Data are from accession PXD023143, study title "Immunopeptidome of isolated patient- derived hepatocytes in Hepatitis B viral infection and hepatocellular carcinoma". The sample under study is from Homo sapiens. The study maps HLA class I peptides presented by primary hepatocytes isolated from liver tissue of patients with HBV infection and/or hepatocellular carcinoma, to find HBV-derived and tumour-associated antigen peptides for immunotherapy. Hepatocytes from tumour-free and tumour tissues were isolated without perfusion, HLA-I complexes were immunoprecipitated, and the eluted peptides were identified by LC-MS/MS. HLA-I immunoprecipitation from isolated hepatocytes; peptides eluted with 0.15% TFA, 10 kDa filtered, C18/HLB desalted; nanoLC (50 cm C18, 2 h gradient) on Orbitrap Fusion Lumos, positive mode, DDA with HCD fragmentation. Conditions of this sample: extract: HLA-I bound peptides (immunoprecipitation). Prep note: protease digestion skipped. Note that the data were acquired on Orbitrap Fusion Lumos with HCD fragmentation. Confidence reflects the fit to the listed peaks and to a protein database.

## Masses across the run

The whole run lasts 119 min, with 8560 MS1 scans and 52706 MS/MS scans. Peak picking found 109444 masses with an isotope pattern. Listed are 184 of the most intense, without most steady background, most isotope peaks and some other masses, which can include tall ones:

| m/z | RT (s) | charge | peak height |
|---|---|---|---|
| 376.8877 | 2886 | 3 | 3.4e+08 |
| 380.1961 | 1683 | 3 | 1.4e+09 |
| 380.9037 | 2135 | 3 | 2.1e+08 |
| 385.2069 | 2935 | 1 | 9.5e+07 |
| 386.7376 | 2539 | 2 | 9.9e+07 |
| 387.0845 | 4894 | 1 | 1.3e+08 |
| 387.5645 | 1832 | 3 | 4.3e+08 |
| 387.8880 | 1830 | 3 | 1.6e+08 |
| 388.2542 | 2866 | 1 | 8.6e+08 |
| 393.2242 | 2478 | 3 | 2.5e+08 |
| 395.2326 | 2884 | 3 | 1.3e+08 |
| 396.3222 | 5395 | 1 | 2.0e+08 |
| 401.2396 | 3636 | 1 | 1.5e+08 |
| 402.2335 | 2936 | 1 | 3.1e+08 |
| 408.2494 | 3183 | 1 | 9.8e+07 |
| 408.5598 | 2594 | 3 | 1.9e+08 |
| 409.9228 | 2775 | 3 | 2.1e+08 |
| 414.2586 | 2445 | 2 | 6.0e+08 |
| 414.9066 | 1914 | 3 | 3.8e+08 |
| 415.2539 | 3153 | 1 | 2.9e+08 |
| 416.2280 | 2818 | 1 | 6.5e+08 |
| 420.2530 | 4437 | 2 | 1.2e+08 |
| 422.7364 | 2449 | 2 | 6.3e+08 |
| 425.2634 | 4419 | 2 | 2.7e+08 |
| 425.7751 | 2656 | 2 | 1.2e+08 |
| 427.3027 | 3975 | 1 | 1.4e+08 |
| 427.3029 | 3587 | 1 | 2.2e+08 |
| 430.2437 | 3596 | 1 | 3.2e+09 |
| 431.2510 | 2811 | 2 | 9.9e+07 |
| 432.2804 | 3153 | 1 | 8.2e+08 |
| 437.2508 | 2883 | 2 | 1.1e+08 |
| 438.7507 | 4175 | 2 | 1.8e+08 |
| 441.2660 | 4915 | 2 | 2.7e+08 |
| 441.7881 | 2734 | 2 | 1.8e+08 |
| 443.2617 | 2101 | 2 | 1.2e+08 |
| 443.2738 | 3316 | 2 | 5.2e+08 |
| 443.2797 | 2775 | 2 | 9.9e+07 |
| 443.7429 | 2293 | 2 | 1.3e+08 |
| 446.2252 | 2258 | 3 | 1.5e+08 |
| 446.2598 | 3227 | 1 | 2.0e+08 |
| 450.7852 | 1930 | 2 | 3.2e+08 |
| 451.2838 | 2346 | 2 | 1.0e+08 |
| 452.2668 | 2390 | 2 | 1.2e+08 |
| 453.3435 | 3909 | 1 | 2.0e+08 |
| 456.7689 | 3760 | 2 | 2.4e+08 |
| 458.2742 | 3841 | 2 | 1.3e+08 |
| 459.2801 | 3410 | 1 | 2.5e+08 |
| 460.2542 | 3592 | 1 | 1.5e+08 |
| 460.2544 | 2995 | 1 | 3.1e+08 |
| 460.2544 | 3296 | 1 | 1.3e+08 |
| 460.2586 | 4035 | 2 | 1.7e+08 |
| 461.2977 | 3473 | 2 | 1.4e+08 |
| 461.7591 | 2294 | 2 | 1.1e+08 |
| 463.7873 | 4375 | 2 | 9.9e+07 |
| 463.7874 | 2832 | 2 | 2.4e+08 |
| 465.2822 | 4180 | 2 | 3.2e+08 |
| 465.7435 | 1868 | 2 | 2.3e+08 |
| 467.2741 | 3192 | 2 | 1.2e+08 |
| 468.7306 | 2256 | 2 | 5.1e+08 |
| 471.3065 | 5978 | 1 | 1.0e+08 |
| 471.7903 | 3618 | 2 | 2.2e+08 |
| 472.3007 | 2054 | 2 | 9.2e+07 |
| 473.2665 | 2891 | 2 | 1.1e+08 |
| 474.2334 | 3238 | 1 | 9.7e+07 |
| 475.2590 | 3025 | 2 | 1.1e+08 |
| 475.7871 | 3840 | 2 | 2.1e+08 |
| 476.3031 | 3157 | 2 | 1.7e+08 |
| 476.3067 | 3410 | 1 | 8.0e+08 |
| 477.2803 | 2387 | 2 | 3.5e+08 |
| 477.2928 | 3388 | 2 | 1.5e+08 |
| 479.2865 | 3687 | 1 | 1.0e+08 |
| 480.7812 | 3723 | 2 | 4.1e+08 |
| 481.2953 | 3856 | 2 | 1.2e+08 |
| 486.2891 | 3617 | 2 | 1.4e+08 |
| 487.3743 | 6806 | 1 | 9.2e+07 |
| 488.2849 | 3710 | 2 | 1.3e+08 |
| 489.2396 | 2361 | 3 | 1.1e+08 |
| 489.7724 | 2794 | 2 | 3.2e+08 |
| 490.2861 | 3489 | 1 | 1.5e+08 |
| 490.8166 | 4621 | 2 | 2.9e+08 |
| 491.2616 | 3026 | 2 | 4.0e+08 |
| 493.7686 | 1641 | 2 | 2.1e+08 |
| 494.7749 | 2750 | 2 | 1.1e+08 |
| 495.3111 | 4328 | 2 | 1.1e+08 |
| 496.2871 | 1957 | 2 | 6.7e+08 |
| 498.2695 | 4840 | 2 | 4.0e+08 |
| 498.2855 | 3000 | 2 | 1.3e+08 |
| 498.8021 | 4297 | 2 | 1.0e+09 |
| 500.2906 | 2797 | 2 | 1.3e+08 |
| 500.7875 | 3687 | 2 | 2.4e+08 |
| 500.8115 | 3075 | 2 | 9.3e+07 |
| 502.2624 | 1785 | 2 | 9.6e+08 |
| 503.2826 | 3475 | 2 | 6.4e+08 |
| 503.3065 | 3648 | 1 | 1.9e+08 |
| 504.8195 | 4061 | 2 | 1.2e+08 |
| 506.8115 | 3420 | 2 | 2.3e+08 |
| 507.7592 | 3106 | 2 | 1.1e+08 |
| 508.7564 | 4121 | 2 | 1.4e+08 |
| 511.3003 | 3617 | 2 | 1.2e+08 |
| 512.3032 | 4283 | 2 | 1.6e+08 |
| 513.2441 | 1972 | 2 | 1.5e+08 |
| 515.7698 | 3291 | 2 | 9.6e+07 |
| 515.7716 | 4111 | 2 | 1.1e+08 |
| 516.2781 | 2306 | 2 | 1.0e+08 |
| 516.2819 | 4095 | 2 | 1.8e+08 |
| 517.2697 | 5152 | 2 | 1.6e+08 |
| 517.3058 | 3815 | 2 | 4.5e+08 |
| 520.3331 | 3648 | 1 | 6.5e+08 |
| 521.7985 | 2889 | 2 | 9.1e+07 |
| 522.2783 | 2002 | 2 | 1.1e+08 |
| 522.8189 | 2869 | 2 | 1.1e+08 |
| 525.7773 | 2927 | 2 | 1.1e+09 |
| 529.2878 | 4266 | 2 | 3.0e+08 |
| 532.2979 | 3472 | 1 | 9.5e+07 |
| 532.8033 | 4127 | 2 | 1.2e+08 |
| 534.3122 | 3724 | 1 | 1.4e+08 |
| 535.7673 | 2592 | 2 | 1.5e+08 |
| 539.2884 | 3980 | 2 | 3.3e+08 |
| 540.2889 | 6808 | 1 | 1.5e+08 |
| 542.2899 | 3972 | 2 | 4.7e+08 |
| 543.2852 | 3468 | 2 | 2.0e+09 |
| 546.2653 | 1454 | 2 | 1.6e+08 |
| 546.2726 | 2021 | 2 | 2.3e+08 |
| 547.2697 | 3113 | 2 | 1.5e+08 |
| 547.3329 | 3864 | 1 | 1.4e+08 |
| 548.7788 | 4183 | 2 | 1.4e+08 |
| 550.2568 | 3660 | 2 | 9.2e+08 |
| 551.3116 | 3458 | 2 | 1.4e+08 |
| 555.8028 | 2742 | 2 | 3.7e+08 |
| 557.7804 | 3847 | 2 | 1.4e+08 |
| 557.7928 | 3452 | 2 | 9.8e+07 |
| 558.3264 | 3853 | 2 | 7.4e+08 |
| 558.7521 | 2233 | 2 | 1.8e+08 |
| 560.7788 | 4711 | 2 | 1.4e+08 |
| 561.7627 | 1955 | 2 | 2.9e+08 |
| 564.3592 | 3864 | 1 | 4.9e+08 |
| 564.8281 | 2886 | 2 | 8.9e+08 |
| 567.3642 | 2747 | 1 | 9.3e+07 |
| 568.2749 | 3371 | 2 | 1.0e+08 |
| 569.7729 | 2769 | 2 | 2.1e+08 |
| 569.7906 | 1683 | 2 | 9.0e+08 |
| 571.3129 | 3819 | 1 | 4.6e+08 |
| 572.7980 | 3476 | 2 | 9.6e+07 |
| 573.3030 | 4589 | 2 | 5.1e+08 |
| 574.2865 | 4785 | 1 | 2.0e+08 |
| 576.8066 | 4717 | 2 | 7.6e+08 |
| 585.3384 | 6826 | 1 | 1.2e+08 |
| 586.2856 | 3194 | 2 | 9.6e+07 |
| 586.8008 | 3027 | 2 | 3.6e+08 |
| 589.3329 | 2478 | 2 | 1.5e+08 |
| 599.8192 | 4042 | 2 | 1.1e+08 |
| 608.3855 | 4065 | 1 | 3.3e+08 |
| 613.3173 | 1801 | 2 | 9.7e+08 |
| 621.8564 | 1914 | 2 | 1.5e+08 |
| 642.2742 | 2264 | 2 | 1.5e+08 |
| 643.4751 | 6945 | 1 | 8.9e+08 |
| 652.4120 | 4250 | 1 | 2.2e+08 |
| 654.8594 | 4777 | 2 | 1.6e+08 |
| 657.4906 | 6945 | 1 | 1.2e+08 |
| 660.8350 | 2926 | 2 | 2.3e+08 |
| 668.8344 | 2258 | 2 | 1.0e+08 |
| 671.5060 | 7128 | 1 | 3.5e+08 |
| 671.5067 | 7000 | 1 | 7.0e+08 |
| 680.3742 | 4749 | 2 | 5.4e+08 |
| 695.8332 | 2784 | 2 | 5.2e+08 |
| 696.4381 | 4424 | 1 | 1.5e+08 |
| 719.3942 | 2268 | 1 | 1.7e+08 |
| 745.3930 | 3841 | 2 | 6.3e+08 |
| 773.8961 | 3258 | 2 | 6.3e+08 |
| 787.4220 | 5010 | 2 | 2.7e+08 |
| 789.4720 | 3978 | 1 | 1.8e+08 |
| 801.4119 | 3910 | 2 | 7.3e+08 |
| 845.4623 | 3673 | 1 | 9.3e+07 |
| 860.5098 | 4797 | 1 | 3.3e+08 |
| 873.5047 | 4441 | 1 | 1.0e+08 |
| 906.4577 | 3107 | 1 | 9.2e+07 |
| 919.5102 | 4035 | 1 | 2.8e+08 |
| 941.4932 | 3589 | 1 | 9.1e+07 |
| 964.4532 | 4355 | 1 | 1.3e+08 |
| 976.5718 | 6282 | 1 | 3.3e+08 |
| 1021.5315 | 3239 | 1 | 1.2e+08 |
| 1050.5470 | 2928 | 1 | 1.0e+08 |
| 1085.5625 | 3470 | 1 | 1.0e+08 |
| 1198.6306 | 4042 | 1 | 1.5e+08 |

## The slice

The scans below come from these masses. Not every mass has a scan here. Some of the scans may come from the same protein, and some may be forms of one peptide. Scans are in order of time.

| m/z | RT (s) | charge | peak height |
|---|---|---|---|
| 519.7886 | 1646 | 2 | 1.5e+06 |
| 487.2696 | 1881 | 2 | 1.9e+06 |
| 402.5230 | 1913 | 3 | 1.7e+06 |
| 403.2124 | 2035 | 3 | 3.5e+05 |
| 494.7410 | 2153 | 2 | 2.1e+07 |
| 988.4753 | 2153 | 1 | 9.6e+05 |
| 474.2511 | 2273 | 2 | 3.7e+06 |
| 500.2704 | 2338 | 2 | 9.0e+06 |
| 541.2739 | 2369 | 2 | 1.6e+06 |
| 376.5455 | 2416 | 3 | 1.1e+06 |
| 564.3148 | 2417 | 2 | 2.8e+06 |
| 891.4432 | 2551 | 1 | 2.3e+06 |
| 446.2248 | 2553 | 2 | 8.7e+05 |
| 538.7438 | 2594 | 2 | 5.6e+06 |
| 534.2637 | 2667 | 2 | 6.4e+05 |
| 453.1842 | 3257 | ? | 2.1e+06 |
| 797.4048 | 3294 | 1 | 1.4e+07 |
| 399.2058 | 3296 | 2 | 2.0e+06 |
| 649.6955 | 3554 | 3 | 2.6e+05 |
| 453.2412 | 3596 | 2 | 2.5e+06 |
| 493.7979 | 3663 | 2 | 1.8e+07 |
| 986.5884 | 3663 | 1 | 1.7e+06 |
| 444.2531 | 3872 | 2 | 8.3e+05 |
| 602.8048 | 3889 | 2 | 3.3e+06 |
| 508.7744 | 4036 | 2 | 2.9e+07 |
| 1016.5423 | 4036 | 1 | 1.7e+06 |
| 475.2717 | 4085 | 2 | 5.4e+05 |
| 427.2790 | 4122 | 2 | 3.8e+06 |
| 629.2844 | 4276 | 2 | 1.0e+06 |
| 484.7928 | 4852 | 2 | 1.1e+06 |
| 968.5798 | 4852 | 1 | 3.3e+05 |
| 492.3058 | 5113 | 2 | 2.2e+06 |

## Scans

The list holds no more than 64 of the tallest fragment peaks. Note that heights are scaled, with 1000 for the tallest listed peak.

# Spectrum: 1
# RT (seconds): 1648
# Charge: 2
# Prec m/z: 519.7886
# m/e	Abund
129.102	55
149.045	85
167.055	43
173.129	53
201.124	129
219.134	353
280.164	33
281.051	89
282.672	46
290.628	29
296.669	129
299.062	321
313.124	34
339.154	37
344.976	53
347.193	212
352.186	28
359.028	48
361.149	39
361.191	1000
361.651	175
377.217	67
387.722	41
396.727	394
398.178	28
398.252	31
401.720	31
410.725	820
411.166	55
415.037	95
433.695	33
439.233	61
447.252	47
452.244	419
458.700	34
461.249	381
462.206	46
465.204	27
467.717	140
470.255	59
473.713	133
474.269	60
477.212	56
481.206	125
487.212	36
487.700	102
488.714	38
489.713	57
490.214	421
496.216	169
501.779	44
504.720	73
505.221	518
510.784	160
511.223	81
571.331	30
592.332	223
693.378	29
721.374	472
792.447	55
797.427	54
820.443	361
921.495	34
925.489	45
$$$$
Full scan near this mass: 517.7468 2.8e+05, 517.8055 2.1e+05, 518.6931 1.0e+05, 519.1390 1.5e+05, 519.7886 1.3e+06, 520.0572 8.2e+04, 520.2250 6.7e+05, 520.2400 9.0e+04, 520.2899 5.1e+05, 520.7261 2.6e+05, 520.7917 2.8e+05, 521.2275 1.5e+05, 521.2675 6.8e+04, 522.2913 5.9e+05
Sequences that fit:
1. IQRGHEVTV (0.99)
Peaks accounted for:
361.191: b6++
410.725: b7++
721.374: b6
452.244: b8-H2O++
461.249: b8++
820.443: b7
219.134: y2
592.332: b5
510.784: parent-H2O++
296.669: b5++
201.124: y2-H2O
792.447: a7
797.427: y7
925.489: y8
921.495: b8
401.720: b7-H2O++
398.252: b3
693.378: a6
352.186: b6-H2O++

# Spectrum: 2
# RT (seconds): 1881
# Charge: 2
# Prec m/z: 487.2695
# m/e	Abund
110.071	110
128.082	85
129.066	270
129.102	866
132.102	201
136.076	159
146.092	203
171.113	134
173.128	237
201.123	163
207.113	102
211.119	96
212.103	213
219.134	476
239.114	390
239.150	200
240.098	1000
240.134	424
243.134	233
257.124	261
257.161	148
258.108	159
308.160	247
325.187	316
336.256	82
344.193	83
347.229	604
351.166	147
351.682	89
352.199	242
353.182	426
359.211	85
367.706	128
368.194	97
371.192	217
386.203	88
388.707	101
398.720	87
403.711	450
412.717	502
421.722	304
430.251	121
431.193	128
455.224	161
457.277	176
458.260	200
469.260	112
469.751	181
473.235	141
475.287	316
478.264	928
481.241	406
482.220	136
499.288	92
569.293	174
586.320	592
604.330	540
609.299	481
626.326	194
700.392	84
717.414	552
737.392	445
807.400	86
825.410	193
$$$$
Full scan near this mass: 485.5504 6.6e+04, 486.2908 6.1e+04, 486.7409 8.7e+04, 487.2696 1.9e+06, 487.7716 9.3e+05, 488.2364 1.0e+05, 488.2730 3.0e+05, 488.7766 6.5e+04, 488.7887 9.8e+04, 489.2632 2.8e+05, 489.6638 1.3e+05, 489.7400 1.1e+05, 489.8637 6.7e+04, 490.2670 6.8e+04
Sequences that fit:
1. QQIEQKSI (0.99)
Peaks accounted for:
240.098: b2-NH3
478.264: parent-H2O++
347.229: y3
586.320: y5-H2O
717.414: y6
604.330: y5
412.717: b7-H2O++
609.299: b5-H2O
219.134: y2
737.392: b6-H2O
353.182: b3-NH3
481.241: b4-H2O
239.114: b2-H2O
475.287: y4
421.722: b7++
257.124: b2
352.199: b3-H2O
243.134: int IE
371.192: int QIE
132.102: y1
458.260: y4-NH3
825.410: b7-NH3
457.277: y4-H2O
201.123: y2-H2O
258.108: int EQ
257.161: int QK
473.235: int EQKS
482.220: b4-NH3
368.194: int EQK-H2O
499.288: int IEQK
386.203: int EQK
359.211: y6++
700.392: y6-NH3
344.193: int QKS

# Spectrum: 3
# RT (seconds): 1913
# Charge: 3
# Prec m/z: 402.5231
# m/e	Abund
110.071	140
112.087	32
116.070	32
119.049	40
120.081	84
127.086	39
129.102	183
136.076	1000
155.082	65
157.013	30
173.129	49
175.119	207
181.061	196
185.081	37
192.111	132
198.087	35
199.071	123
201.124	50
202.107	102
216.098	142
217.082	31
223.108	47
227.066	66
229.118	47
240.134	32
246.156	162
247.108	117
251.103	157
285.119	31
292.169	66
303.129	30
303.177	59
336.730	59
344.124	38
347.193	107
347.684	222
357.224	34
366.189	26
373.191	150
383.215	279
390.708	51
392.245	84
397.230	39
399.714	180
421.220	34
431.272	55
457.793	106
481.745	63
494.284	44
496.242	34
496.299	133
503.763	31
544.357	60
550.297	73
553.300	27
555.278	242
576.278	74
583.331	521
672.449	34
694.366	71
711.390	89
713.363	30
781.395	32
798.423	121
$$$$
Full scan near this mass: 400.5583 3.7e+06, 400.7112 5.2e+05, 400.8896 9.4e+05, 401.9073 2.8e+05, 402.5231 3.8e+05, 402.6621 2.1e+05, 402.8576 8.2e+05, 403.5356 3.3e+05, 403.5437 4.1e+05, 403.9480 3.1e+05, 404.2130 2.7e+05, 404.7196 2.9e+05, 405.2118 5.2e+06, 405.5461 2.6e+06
Sequences that fit:
1. EDYSQSLHAR (0.99)
Peaks accounted for:
136.076: immonium Y
583.331: y5
383.215: y3
347.684: y6-NH3++
175.119: y1
399.714: y7++
246.156: y2
251.103: int YS
216.098: int SQ
110.071: immonium H
496.299: y4
192.111: y3++
798.423: y7
347.193: y6-H2O++
711.390: y6
694.366: y6-NH3
227.066: b2-H2O
292.169: y5++
390.708: y7-H2O++
201.124: int SL
173.129: int SL-CO
223.108: int YS-CO
198.087: int SQ-H2O
781.395: y7-NH3
112.087: immonium R-NH3
217.082: a2
285.119: int SQS-H2O
303.129: int SQS
366.189: y3-NH3

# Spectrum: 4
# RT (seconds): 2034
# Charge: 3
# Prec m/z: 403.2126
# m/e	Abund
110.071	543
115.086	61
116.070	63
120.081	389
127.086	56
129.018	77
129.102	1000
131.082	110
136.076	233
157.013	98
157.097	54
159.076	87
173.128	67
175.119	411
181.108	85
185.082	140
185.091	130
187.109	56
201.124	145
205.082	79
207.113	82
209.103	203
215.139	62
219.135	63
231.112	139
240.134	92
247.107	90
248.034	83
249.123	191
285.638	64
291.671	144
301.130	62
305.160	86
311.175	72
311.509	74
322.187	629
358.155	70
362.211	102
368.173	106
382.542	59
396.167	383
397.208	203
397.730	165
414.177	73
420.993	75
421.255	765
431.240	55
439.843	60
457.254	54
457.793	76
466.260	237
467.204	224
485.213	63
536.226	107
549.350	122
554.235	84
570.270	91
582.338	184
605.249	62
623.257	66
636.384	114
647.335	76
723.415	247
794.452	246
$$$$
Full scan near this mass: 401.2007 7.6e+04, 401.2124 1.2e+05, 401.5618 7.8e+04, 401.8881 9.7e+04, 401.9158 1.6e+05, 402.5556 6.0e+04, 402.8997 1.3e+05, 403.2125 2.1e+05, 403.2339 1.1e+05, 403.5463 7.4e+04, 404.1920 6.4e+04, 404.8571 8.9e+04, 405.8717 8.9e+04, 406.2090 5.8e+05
Sequences that fit:
1. EFHASSKVFR (0.99)
Peaks accounted for:
421.255: y3
322.187: y2
110.071: immonium H
175.119: y1
120.081: immonium F
396.167: b3-H2O
723.415: y6
794.452: y7
466.260: y8++
467.204: b4-H2O
209.103: int HA
397.208: parent-H2O+++
249.123: a2
397.730: y7++
549.350: y4
636.384: y5
131.082: int AS-CO
362.211: y6++
159.076: int AS
305.160: y2-NH3
181.108: int HA-CO
554.235: b5-H2O
311.509: y8+++ 13C
414.177: b3
311.175: y8+++
485.213: b4
457.254: y8-H2O++

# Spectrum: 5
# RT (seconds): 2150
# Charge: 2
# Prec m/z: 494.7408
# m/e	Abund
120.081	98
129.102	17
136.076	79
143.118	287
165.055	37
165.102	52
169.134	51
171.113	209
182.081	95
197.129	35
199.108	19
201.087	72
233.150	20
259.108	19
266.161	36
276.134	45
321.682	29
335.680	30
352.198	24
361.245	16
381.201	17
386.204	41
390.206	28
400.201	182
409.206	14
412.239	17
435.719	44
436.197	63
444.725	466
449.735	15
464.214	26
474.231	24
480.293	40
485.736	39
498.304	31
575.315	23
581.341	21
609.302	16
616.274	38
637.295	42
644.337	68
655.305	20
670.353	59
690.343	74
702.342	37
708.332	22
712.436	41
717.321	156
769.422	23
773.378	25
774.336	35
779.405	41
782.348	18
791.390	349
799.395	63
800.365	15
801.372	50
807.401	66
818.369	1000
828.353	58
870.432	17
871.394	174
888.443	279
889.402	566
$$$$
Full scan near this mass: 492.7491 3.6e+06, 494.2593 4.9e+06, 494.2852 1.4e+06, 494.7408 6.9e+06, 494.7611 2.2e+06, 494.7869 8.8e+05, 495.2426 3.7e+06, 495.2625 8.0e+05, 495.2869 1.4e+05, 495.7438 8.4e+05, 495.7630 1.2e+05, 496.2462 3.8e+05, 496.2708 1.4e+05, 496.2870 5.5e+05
Sequences that fit:
1. VATTRDYY (0.99)
Peaks accounted for:
818.369: y6
889.402: y7
143.118: a2
171.113: b2
871.394: y7-H2O
717.321: y5
182.081: y1
136.076: immonium Y
644.337: b6
807.401: b7
436.197: y7-H2O++
779.405: a7
485.736: parent-H2O++
616.274: y4
474.231: int TTRD
800.365: y6-H2O

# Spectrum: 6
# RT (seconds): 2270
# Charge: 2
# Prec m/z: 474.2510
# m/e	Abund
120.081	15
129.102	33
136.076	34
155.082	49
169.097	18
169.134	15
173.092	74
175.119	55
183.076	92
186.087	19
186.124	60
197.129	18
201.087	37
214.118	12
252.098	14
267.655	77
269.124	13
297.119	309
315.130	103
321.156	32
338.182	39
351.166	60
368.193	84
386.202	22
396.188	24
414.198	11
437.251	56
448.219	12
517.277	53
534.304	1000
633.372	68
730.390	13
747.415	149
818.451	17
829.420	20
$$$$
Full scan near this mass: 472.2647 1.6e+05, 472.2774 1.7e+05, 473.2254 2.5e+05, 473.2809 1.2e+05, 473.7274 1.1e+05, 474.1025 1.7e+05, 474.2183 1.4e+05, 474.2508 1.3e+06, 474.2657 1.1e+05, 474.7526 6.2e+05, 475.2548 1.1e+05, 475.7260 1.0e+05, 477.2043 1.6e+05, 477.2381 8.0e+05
Sequences that fit:
1. EANVPVYR (0.99)
Peaks accounted for:
534.304: y4
297.119: b3-H2O
747.415: y6
315.130: b3
183.076: b2-H2O
267.655: y4++
173.092: a2
633.372: y5
186.124: int NV-CO
437.251: y3
175.119: y1
517.277: y4-NH3
338.182: y2
201.087: b2
136.076: immonium Y
321.156: y2-NH3
396.188: b4-H2O
386.202: a4
186.087: int AN
197.129: int VP
818.451: y7
169.134: int VP-CO
730.390: y6-NH3
214.118: int NV
414.198: b4

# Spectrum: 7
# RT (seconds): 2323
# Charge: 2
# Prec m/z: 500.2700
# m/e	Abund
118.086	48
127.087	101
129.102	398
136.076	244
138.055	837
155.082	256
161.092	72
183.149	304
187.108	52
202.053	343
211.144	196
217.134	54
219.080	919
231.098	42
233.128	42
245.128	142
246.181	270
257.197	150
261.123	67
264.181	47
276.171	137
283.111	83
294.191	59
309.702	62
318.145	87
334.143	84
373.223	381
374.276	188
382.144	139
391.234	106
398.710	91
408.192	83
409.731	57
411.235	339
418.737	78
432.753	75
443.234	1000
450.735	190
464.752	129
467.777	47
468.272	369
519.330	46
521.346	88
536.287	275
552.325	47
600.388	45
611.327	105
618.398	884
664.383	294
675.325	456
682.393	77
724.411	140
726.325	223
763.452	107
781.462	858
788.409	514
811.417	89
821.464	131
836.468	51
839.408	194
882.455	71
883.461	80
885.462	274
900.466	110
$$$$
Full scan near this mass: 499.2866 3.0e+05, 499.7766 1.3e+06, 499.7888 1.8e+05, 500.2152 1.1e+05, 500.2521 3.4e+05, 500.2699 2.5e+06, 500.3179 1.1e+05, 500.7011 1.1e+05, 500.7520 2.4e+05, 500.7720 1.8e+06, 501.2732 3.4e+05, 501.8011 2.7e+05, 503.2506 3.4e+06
Sequences that fit:
1. AM[Oxidation]YPFKKV (0.99)
Peaks accounted for:
219.080: b2
618.398: y5
781.462: y6
373.223: int PFK
468.272: parent-CH4SO++
536.287: int YPFK
246.181: y2
155.082: b2-CH4SO
136.076: immonium Y
374.276: y3
382.144: b3
464.752: y7++
391.234: y6++
521.346: y4
318.145: b3-CH4SO
408.192: int YPF
883.461: b7 13C
432.753: y7-CH4SO++
882.455: b7
309.702: y5++
118.086: y1

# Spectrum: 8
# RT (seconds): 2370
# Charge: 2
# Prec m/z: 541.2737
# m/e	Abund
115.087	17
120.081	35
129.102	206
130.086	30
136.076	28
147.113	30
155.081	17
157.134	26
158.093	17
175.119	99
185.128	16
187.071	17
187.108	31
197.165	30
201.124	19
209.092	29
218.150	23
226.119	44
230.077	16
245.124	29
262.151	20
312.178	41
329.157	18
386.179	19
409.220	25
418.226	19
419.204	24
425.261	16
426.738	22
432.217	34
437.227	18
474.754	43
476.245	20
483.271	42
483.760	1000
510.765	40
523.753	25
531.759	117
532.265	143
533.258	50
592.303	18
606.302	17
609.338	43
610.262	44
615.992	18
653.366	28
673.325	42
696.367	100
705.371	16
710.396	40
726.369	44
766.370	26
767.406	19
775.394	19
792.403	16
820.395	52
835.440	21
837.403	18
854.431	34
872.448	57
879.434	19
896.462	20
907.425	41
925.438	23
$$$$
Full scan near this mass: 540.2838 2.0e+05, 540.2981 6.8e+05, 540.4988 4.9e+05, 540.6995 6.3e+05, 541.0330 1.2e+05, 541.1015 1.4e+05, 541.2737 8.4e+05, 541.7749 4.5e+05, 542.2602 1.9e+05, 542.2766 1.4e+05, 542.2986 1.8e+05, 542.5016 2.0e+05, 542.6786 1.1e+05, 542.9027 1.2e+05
Sequences that fit:
1. DNRSSLFSR (0.99)
Peaks accounted for:
483.760: y8++
532.265: parent-H2O++
696.367: y6
175.119: y1
820.395: b7
474.754: y8-H2O++
609.338: y5
673.325: b6
907.425: b8
120.081: immonium F
245.124: y2-NH3
409.220: y3
426.738: y7++
835.440: y7-NH3
262.151: y2
418.226: y7-NH3++
201.124: int SL
879.434: a8
386.179: b3
158.093: y1-NH3
230.077: b2
792.403: a7

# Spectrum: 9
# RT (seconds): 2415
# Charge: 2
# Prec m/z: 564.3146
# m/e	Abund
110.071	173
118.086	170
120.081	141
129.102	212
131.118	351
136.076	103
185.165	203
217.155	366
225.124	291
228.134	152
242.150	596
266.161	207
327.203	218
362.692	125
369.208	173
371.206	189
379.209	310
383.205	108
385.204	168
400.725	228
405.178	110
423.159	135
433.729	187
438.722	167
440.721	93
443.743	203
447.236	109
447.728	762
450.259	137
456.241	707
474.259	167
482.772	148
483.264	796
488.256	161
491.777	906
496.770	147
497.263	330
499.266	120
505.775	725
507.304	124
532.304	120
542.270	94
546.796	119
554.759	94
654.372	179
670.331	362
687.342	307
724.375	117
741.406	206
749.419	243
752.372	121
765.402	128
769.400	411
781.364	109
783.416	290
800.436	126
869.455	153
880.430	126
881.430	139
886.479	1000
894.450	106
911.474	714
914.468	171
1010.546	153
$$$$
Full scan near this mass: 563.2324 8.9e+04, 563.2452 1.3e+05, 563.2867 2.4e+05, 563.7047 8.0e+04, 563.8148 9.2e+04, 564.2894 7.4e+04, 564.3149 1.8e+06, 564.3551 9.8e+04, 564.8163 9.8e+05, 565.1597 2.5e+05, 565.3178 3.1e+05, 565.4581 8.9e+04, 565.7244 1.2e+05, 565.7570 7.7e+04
Sequences that fit:
1. LQHKFEQVV (0.99)
Peaks accounted for:
886.479: y7
447.728: b7-NH3++
505.775: b8++
911.474: b7
456.241: b7++
242.150: b2
217.155: y2
497.263: b8-NH3++
379.209: b3
225.124: b2-NH3
783.416: b6
749.419: y6
327.203: y3-H2O
266.161: int HK
443.743: y7++
654.372: b5
110.071: immonium H
118.086: y1
474.259: y4
1010.546: b8
869.455: y7-NH3
228.134: int QV
496.770: b8-H2O++
120.081: immonium F
765.402: b6-H2O
507.304: b4
405.178: int FEQ
447.236: b7-H2O++
383.205: b6-H2O++
894.450: b7-NH3
542.270: int HKFE

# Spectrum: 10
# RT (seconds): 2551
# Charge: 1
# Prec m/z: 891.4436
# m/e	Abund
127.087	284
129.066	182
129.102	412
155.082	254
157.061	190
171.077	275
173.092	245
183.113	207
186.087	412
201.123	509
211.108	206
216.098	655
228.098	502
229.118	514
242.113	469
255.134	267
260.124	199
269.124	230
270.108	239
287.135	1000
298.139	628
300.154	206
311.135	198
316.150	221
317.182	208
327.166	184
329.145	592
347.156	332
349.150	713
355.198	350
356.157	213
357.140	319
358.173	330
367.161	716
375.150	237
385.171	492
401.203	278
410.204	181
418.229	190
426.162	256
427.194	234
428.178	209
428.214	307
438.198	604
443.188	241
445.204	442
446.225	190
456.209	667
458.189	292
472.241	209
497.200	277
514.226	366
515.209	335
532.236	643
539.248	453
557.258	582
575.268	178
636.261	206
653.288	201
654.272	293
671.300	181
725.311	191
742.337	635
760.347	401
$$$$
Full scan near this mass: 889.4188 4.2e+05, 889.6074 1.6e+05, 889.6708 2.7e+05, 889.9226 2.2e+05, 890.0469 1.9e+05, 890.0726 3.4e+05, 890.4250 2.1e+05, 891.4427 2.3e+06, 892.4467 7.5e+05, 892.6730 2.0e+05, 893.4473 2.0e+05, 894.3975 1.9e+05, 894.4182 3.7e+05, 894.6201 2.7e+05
Sequences that fit:
1. EVSSATNAL (0.95)
Peaks accounted for:
287.135: int ATN
456.209: b5-H2O
742.337: b8-H2O
557.258: b6-H2O
229.118: b2
201.123: a2
385.171: b4-H2O
242.113: int SAT-H2O
760.347: b8
347.156: int SSAT
358.173: int ATNA
401.203: y4-NH3
269.124: int ATN-H2O
316.150: b3
472.241: y5-NH3
317.182: y3
260.124: int SAT
418.229: y4
671.300: b7-H2O
575.268: b6

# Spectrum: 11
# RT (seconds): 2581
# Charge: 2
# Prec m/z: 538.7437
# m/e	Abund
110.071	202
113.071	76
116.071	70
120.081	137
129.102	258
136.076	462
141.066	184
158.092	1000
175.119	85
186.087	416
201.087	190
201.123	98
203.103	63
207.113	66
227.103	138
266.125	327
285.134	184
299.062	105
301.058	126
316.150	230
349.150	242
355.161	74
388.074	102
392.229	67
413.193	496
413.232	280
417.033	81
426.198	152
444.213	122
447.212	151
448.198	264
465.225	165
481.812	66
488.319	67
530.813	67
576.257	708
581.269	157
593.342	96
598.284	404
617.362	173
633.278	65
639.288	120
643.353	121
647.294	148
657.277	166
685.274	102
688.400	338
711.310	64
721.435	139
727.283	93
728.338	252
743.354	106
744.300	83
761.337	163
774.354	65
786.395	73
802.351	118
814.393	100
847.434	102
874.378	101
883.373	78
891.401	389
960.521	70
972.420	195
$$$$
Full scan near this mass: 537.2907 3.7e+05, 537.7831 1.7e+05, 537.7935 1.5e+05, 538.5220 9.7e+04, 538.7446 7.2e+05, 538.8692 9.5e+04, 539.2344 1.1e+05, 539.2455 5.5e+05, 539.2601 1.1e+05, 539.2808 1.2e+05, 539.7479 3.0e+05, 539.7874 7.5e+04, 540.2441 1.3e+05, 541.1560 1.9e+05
Sequences that fit:
1. NAYFHQPEA (0.99)
Peaks accounted for:
158.092: a2
576.257: int YFHQ
413.193: int FHQ
136.076: immonium Y
186.087: b2
891.401: y7
448.198: int YFH
728.338: y6
349.150: b3
316.150: y3
110.071: immonium H
201.087: y2-H2O
761.337: b6
581.269: y5
426.198: y4-H2O
120.081: immonium F
444.213: y4
874.378: y7-NH3
355.161: int QPE
633.278: b5
711.310: y6-NH3

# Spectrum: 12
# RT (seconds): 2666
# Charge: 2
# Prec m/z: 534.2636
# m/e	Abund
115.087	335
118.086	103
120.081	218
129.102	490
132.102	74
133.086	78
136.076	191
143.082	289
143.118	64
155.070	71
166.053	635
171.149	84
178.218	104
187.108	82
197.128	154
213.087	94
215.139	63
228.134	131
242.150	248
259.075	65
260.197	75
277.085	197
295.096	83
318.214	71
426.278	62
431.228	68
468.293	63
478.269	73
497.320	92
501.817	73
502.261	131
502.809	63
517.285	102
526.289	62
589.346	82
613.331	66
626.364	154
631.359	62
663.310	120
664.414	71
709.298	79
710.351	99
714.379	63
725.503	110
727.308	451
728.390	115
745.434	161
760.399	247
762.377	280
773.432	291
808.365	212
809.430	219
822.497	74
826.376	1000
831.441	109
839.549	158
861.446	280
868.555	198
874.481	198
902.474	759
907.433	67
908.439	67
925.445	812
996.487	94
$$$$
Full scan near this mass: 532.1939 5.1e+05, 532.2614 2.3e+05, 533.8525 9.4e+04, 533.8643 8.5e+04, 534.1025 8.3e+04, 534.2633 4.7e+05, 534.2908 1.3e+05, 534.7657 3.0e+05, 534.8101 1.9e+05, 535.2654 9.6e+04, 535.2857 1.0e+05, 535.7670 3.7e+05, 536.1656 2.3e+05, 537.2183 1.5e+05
Sequences that fit:
1. AAVVREFEM[Oxidation] (0.99)
Peaks accounted for:
826.376: y6
925.445: y7
902.474: b8
166.053: y1
727.308: y5
115.087: a2
773.432: b7
143.082: b2
861.446: y7-CH4SO
762.377: y6-CH4SO
242.150: b3
120.081: immonium F
808.365: y6-H2O
874.481: a8
277.085: y2-H2O
745.434: a7
626.364: b6
502.261: parent-CH4SO++
663.310: y5-CH4SO
996.487: y8
497.320: b5
295.096: y2
709.298: y5-H2O
908.439: y7-H2O 13C
907.433: y7-H2O

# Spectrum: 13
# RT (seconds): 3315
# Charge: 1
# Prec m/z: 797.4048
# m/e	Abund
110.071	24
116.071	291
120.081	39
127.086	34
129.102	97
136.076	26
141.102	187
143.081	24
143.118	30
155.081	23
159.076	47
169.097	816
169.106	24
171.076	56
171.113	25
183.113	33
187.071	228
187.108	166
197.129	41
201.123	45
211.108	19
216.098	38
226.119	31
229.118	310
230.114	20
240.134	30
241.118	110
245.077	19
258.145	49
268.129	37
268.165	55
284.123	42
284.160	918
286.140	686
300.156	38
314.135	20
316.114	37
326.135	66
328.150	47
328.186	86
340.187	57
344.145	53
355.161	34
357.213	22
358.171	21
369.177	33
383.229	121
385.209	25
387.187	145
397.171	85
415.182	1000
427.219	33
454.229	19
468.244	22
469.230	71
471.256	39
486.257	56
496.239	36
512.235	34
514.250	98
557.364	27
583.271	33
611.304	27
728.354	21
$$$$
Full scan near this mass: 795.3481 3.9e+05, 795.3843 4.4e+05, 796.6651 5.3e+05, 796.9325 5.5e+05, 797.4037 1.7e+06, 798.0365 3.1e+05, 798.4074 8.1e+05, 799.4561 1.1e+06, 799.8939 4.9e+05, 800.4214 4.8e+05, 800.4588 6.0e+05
Sequences that fit:
1. DAVEVPAP (0.95)
Peaks accounted for:
415.182: b4
284.160: y3
169.097: y2-H2O
286.140: b3
229.118: int VE
116.071: y1
187.071: b2
187.108: y2
387.187: a4
383.229: y4
514.250: b5
328.186: int VEV
397.171: b4-H2O
486.257: a5
268.165: int VPA
258.145: a3
159.076: a2
201.123: int VE-CO
197.129: int VP
300.156: int AVE
496.239: b5-H2O
143.118: int AV-CO
611.304: b6
171.113: int AV
211.108: int VE-H2O

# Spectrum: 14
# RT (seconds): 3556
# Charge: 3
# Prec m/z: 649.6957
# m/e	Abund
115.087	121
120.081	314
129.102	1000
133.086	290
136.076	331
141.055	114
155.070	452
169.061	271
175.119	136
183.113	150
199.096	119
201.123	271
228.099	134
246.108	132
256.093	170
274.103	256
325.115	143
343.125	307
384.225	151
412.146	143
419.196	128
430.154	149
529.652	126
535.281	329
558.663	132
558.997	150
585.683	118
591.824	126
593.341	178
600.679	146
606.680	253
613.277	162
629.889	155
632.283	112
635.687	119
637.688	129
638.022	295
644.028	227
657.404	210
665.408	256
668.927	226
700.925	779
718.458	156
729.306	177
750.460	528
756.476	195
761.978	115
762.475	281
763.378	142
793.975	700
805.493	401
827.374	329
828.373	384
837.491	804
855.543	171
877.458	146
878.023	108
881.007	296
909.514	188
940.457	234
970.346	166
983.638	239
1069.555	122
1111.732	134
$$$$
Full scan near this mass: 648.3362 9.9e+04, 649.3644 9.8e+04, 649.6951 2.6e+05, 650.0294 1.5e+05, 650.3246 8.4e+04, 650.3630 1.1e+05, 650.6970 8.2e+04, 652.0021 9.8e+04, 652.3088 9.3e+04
Sequences that fit:
1. [Acetyl]-SGSSSVAAM[Oxidation]KKVVQQLRL (0.99)
Peaks accounted for:
837.491: y15++
700.925: y12++
793.975: y14++
750.460: y13++
805.493: y15-CH4SO++
343.125: b4-H2O
881.007: y16++
169.061: b2-H2O
665.408: y11++
274.103: b3
606.680: y17+++
983.638: y8
668.927: y12-CH4SO++
657.404: y5
756.476: y6
909.514: y17++
855.543: y7
256.093: b3-H2O
718.458: y13-CH4SO++
629.889: y10++
558.997: y15+++ 13C
430.154: b5-H2O
1111.732: y9
246.108: a3
558.663: y15+++
761.978: y14-CH4SO++

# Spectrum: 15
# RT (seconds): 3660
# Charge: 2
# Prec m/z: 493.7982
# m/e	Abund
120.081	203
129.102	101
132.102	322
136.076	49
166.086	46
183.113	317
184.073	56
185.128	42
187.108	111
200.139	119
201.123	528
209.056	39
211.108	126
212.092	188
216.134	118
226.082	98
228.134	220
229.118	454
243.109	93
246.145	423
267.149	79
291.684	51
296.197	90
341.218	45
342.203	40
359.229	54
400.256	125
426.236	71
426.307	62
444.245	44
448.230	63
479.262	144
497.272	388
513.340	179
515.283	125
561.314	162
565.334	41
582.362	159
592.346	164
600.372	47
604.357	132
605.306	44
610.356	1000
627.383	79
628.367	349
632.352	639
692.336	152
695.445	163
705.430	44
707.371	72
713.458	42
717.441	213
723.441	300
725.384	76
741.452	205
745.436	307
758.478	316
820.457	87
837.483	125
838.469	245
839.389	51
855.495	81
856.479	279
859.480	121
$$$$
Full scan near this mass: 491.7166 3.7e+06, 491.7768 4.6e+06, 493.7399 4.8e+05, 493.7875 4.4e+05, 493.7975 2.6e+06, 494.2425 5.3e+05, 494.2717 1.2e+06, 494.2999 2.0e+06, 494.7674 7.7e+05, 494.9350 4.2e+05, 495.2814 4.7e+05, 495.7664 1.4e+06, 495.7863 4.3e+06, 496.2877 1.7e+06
Sequences that fit:
1. EVSKAIINI (0.99)
Peaks accounted for:
610.356: b6-H2O
201.123: a2
229.118: b2
246.145: y2
497.272: b5-H2O
628.367: b6
132.102: y1
758.478: y7
723.441: b7-H2O
838.469: b8-NH3
228.134: y2-H2O
741.452: b7
211.108: b2-H2O
400.256: int SKAI
515.283: b5
837.483: b8-H2O
200.139: int KA
216.134: int SK
187.108: int VS
855.495: b8
426.236: b4-H2O
426.307: int KAII
359.229: y3
600.372: a6
341.218: y3-H2O
444.245: b4
185.128: int AI
713.458: a7
342.203: y3-NH3

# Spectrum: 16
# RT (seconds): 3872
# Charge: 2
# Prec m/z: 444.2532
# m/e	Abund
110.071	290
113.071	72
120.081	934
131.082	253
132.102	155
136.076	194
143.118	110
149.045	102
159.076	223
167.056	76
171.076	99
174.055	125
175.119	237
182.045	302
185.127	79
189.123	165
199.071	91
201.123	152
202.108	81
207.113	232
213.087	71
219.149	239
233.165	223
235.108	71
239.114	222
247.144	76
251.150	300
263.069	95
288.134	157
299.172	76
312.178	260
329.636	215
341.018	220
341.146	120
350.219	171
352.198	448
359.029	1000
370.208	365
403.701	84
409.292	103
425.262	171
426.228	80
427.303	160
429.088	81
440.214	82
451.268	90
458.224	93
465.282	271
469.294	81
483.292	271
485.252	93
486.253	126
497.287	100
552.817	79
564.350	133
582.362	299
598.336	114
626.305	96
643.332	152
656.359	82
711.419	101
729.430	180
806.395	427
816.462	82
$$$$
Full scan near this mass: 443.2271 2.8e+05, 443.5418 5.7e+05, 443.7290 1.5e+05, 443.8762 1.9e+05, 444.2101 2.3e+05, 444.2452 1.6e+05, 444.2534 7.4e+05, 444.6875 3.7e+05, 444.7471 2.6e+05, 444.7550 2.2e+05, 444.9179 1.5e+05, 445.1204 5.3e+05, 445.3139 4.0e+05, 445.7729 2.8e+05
Sequences that fit:
1. ASFVLHTI (0.99)
Peaks accounted for:
120.081: immonium F
352.198: y3-H2O
370.208: y3
582.362: y5
110.071: immonium H
483.292: y4
465.282: y4-H2O
131.082: a2
159.076: b2
729.430: y6
350.219: int VLH
288.134: b3-H2O
132.102: y1
564.350: y5-H2O
711.419: y6-H2O
497.287: int FVLH
451.268: int VLHT
816.462: y7

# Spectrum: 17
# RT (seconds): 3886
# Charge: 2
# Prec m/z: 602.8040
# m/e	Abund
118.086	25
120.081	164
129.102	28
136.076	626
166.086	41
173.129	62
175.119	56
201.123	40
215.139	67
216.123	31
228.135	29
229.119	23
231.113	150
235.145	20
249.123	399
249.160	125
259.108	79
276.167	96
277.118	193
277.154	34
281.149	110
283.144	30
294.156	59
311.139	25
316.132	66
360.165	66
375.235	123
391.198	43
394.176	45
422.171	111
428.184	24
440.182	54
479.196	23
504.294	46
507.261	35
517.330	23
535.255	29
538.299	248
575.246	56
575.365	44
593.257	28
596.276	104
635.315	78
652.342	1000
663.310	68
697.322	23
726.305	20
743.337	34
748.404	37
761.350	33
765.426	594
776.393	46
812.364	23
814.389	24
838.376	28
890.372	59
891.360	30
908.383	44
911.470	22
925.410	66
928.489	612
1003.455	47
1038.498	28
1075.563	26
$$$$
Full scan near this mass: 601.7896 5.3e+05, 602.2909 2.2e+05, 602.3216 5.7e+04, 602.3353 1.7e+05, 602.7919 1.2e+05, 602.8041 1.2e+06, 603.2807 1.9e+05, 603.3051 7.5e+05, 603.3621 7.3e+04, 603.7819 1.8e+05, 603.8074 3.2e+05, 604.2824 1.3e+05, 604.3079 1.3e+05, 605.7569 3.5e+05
Sequences that fit:
1. EFYINYVTR (0.99)
Peaks accounted for:
652.342: y5
136.076: immonium Y
928.489: y7
765.426: y6
249.123: a2
538.299: y4
277.118: b2
120.081: immonium F
249.160: int YI-CO
375.235: y3
422.171: b3-H2O
276.167: y2
259.108: b2-H2O
635.315: y5-NH3
173.129: int VT-CO
175.119: y1
440.182: b3
391.198: int YIN
201.123: int VT
748.404: y6-NH3
277.154: int YI
283.144: int FY-CO
535.255: b4-H2O
228.135: int IN
1075.563: y8
311.139: int FY
812.364: b6-H2O
911.470: y7-NH3

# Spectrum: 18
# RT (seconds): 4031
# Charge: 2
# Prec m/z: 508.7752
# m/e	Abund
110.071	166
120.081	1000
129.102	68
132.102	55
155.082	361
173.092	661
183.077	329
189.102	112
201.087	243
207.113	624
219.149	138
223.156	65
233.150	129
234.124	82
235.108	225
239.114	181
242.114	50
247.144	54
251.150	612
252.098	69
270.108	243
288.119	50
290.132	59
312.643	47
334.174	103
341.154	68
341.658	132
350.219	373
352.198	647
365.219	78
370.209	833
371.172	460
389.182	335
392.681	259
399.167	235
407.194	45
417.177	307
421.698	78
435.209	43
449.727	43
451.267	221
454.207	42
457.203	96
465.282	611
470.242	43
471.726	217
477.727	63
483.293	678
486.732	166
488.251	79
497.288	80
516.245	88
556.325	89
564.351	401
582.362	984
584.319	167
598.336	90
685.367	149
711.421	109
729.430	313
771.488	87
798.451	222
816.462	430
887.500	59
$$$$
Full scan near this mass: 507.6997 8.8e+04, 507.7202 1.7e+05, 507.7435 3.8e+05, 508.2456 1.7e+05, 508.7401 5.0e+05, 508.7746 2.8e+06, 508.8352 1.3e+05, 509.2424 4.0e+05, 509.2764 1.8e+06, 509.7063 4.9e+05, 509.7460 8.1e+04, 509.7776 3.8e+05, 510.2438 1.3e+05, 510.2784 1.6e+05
Against scan 16, this peptide measures about 129.04 Da heavier. The peaks in common include that scan's y1, y3, y4, y5, y6 and y7. Shifted by that mass: scan 16's b2 to 288.119 (b3 here).
Sequences that fit:
1. EASFVLHTI (0.99)
Peaks accounted for:
120.081: immonium F
582.362: y5
370.209: y3
483.293: y4
173.092: a2
352.198: y3-H2O
207.113: int SF-CO
251.150: int LH
465.282: y4-H2O
816.462: y7
564.351: y5-H2O
350.219: int VLH
183.077: b2-H2O
729.430: y6
417.177: b4-H2O
270.108: b3-H2O
201.087: b2
235.108: int SF
798.451: y7-H2O
451.267: int VLHT
239.114: int HT
110.071: immonium H
219.149: int FV-CO
233.150: y2
711.421: y6-H2O
334.174: int SFV
516.245: b5-H2O
497.288: int FVLH
365.219: y6++
223.156: int LH-CO
887.500: y8
132.102: y1
247.144: int FV
288.119: b3

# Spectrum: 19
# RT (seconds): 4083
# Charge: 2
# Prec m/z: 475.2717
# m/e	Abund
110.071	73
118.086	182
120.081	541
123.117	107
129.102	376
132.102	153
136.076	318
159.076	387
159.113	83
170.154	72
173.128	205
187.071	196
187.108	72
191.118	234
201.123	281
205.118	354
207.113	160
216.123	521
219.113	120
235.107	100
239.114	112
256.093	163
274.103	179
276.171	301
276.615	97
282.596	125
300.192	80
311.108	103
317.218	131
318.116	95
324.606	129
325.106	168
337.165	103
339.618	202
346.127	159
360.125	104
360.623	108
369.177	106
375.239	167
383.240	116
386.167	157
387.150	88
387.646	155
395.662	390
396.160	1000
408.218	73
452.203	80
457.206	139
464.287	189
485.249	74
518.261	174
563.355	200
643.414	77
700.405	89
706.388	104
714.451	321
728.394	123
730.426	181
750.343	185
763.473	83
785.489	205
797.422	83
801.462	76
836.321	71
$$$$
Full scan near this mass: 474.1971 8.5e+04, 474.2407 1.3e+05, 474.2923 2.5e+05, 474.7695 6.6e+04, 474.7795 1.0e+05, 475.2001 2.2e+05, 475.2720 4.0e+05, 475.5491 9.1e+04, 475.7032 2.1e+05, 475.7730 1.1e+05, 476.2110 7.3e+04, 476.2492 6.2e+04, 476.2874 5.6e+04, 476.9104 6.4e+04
Sequences that fit:
1. DASLVFKVA (0.99)
Peaks accounted for:
120.081: immonium F
159.076: a2
563.355: y5
187.071: b2
464.287: y4
274.103: b3
256.093: b3-H2O
317.218: y3
369.177: b4-H2O
763.473: y7
300.192: y3-NH3

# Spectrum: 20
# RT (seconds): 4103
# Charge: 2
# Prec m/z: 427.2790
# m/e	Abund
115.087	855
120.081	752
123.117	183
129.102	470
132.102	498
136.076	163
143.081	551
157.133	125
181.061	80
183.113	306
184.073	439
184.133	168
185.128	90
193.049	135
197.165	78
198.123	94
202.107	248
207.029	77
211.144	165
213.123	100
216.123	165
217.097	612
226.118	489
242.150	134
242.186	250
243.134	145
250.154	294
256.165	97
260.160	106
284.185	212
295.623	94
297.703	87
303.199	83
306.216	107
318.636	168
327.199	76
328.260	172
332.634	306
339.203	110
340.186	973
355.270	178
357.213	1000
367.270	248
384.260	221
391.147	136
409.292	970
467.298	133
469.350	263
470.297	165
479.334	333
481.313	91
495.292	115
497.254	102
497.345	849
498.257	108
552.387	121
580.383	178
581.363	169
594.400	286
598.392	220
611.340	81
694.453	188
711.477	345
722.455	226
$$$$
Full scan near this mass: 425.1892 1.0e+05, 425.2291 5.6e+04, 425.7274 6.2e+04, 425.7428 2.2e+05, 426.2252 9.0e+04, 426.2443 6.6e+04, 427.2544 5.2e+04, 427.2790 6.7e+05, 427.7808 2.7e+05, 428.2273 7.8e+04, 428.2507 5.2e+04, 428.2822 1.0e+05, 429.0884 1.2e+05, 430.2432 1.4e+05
Sequences that fit:
1. AALKLPQI (0.99)
Peaks accounted for:
357.213: y3
340.186: y3-NH3
115.087: a2
497.345: b5
143.081: b2
132.102: y1
226.118: int PQ
711.477: y6
479.334: b5-H2O
594.400: b6
469.350: a5
242.186: int LK
722.455: b7
384.260: b4
598.392: y5
694.453: y6-NH3
355.270: int LKL
581.363: y5-NH3
211.144: int LP
470.297: y4
243.134: y2-NH3
242.150: y2-H2O
467.298: int KLPQ
157.133: int AL-CO
339.203: y3-H2O
260.160: y2
256.165: b3
198.123: int PQ-CO
185.128: int AL
297.703: b6++

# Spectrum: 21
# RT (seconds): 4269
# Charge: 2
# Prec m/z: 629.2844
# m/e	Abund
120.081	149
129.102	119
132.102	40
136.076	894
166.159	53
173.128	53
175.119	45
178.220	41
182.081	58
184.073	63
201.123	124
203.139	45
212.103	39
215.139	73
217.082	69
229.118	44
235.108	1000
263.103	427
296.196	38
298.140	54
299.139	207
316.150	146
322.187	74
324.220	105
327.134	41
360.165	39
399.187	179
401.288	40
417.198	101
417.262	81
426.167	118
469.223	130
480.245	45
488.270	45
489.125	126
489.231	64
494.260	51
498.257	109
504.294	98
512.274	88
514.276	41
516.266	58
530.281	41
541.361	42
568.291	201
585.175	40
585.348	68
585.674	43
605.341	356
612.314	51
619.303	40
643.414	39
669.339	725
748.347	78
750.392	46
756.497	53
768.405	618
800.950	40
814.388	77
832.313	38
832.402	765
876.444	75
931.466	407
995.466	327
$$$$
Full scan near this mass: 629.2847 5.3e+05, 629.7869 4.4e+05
Sequences that fit:
1. DFYYTVM[Oxidation]FR (0.99)
Peaks accounted for:
235.108: a2
136.076: immonium Y
832.402: y6
669.339: y5
768.405: y6-CH4SO
263.103: b2
931.466: y7-CH4SO
605.341: y5-CH4SO
995.466: y7
299.139: int YY-CO
568.291: y4
120.081: immonium F
469.223: y3
201.123: int TV
426.167: b3
504.294: y4-CH4SO
814.388: y6-H2O
322.187: y2
489.231: y7-H2O++
173.128: int TV-CO
175.119: y1
327.134: int YY

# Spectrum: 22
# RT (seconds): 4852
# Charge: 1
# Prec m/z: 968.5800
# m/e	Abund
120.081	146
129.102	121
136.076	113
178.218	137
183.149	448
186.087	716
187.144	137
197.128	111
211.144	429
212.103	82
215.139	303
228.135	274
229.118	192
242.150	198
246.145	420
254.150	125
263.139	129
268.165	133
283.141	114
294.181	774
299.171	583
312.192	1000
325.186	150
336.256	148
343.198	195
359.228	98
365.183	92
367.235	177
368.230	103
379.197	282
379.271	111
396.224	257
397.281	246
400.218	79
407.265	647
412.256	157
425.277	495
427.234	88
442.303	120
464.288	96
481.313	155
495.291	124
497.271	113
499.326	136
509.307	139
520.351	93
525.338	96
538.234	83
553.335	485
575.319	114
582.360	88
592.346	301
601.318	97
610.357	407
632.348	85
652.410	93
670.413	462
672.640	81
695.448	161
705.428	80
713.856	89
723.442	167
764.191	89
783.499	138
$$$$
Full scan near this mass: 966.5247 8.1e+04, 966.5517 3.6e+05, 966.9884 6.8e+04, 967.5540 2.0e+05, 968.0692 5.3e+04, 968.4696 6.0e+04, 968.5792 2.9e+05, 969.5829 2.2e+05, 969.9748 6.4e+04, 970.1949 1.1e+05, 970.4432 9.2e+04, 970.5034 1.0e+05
Sequences that fit:
1. GQLPITIQV (0.99)
Peaks accounted for:
312.192: int PIT
294.181: int PIT-H2O
186.087: b2
299.171: b3
425.277: int LPIT
553.335: int PITIQ
670.413: y6
246.145: y2
610.357: b6
592.346: b6-H2O
379.197: b4-NH3
228.135: y2-H2O
396.224: b4
343.198: int TIQ
723.442: b7
695.448: a7
481.313: a5
325.186: int TIQ-H2O
509.307: b5
783.499: y7
368.230: a4
359.228: y3
652.410: y6-H2O
582.360: a6
705.428: b7-H2O

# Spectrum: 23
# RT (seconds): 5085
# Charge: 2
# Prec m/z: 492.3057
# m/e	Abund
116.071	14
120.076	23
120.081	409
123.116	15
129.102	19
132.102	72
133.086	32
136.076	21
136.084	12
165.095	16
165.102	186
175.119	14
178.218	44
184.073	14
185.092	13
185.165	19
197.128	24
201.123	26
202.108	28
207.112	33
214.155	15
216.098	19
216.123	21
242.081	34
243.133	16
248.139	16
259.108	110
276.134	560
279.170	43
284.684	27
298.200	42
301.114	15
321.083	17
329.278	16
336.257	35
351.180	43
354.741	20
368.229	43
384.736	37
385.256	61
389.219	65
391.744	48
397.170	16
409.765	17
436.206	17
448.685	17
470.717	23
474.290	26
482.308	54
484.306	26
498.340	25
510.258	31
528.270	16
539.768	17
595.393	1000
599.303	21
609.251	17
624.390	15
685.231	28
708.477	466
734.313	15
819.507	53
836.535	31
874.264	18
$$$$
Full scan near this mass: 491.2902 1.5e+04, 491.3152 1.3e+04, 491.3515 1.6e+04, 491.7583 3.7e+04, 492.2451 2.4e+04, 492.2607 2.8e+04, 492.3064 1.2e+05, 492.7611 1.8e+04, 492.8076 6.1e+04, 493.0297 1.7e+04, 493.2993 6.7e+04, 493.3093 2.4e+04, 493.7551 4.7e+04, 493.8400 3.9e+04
Sequences that fit:
1. FQLPLPRI (0.99)
Peaks accounted for:
595.393: y5
276.134: b2
708.477: y6
120.081: immonium F
259.108: b2-NH3
132.102: y1
389.219: b3
385.256: y3
819.507: y7-NH3
368.229: y3-NH3
298.200: y5++
836.535: y7
498.340: y4
354.741: y6++
248.139: a2

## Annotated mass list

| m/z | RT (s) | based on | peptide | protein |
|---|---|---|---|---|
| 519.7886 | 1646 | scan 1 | IQRGHEVTV | UGT2B7 |
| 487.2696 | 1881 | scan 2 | QQIEQKSI | VPS52 |
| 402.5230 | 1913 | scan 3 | EDYSQSLHAR | OSER1 |
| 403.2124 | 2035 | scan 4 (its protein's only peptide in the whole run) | EFHASSKVFR | KLHL15 (rests on one peptide) |
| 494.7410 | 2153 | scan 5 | VATTRDYY | PYGL |
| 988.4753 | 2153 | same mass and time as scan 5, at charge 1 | VATTRDYY | PYGL |
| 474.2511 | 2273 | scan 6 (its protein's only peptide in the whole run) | EANVPVYR | KDM6A (or a close relative) (rests on one peptide) |
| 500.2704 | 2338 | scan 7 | AM[Oxidation]YPFKKV | SELENON |
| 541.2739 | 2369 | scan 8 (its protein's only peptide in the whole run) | DNRSSLFSR | MSH3 (rests on one peptide) |
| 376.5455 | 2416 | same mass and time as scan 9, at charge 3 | LQHKFEQVV | PLXND1 |
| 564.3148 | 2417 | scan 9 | LQHKFEQVV | PLXND1 |
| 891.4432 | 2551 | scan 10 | EVSSATNAL | SNRPA |
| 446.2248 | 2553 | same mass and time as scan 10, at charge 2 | EVSSATNAL | SNRPA |
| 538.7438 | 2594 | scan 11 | NAYFHQPEA | MGMT |
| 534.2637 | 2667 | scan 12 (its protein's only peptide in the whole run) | AAVVREFEM[Oxidation] | FGD6 (rests on one peptide) |
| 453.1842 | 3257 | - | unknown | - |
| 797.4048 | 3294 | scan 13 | DAVEVPAP | MGMT |
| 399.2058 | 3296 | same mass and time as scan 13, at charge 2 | DAVEVPAP | MGMT |
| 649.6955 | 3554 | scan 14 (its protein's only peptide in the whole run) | [Acetyl]-SGSSSVAAM[Oxidation]KKVVQQLRL | GNG5 (rests on one peptide) |
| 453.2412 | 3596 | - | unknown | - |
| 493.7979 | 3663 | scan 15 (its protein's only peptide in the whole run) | EVSKAIINI | GIN1 (rests on one peptide) |
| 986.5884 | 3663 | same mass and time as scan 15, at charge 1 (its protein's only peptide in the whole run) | EVSKAIINI | GIN1 (rests on one peptide) |
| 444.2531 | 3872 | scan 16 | ASFVLHTI | RPS6KA1 |
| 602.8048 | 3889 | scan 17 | EFYINYVTR | INTS10 |
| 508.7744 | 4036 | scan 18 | EASFVLHTI | RPS6KA1 |
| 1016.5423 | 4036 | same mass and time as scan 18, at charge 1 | EASFVLHTI | RPS6KA1 |
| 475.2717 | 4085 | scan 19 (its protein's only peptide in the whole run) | DASLVFKVA | ABCE1 (rests on one peptide) |
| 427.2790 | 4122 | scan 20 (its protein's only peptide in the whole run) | AALKLPQI | SLC66A3 (rests on one peptide) |
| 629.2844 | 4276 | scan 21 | DFYYTVM[Oxidation]FR | SELENON |
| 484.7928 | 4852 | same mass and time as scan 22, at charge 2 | GQLPITIQV | PLXND1 |
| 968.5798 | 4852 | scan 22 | GQLPITIQV | PLXND1 |
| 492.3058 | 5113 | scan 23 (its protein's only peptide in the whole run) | FQLPLPRI | RLF (rests on one peptide) |

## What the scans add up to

- Scans 7 and 21: 2 peptides of Selenoprotein N (SELENON, Q9NZV5). These scans cover residues 283-291 and 421-428 of its 590 residues.
- Scans 9 and 22: 2 peptides of Plexin-D1 (PLXND1, Q9Y4D7). These scans cover residues 1245-1253 and 1903-1911 of its 1925 residues.
- Scans 11 and 13: 2 peptides of Methylated-DNA--protein-cysteine methyltransferase (MGMT, P16455). These scans cover residues 42-49 and 67-75 of its 207 residues.
- Scans 16 and 18: 2 peptides of Ribosomal protein S6 kinase alpha-1 (RPS6KA1, Q15418). These scans cover residues 511-519 of its 735 residues.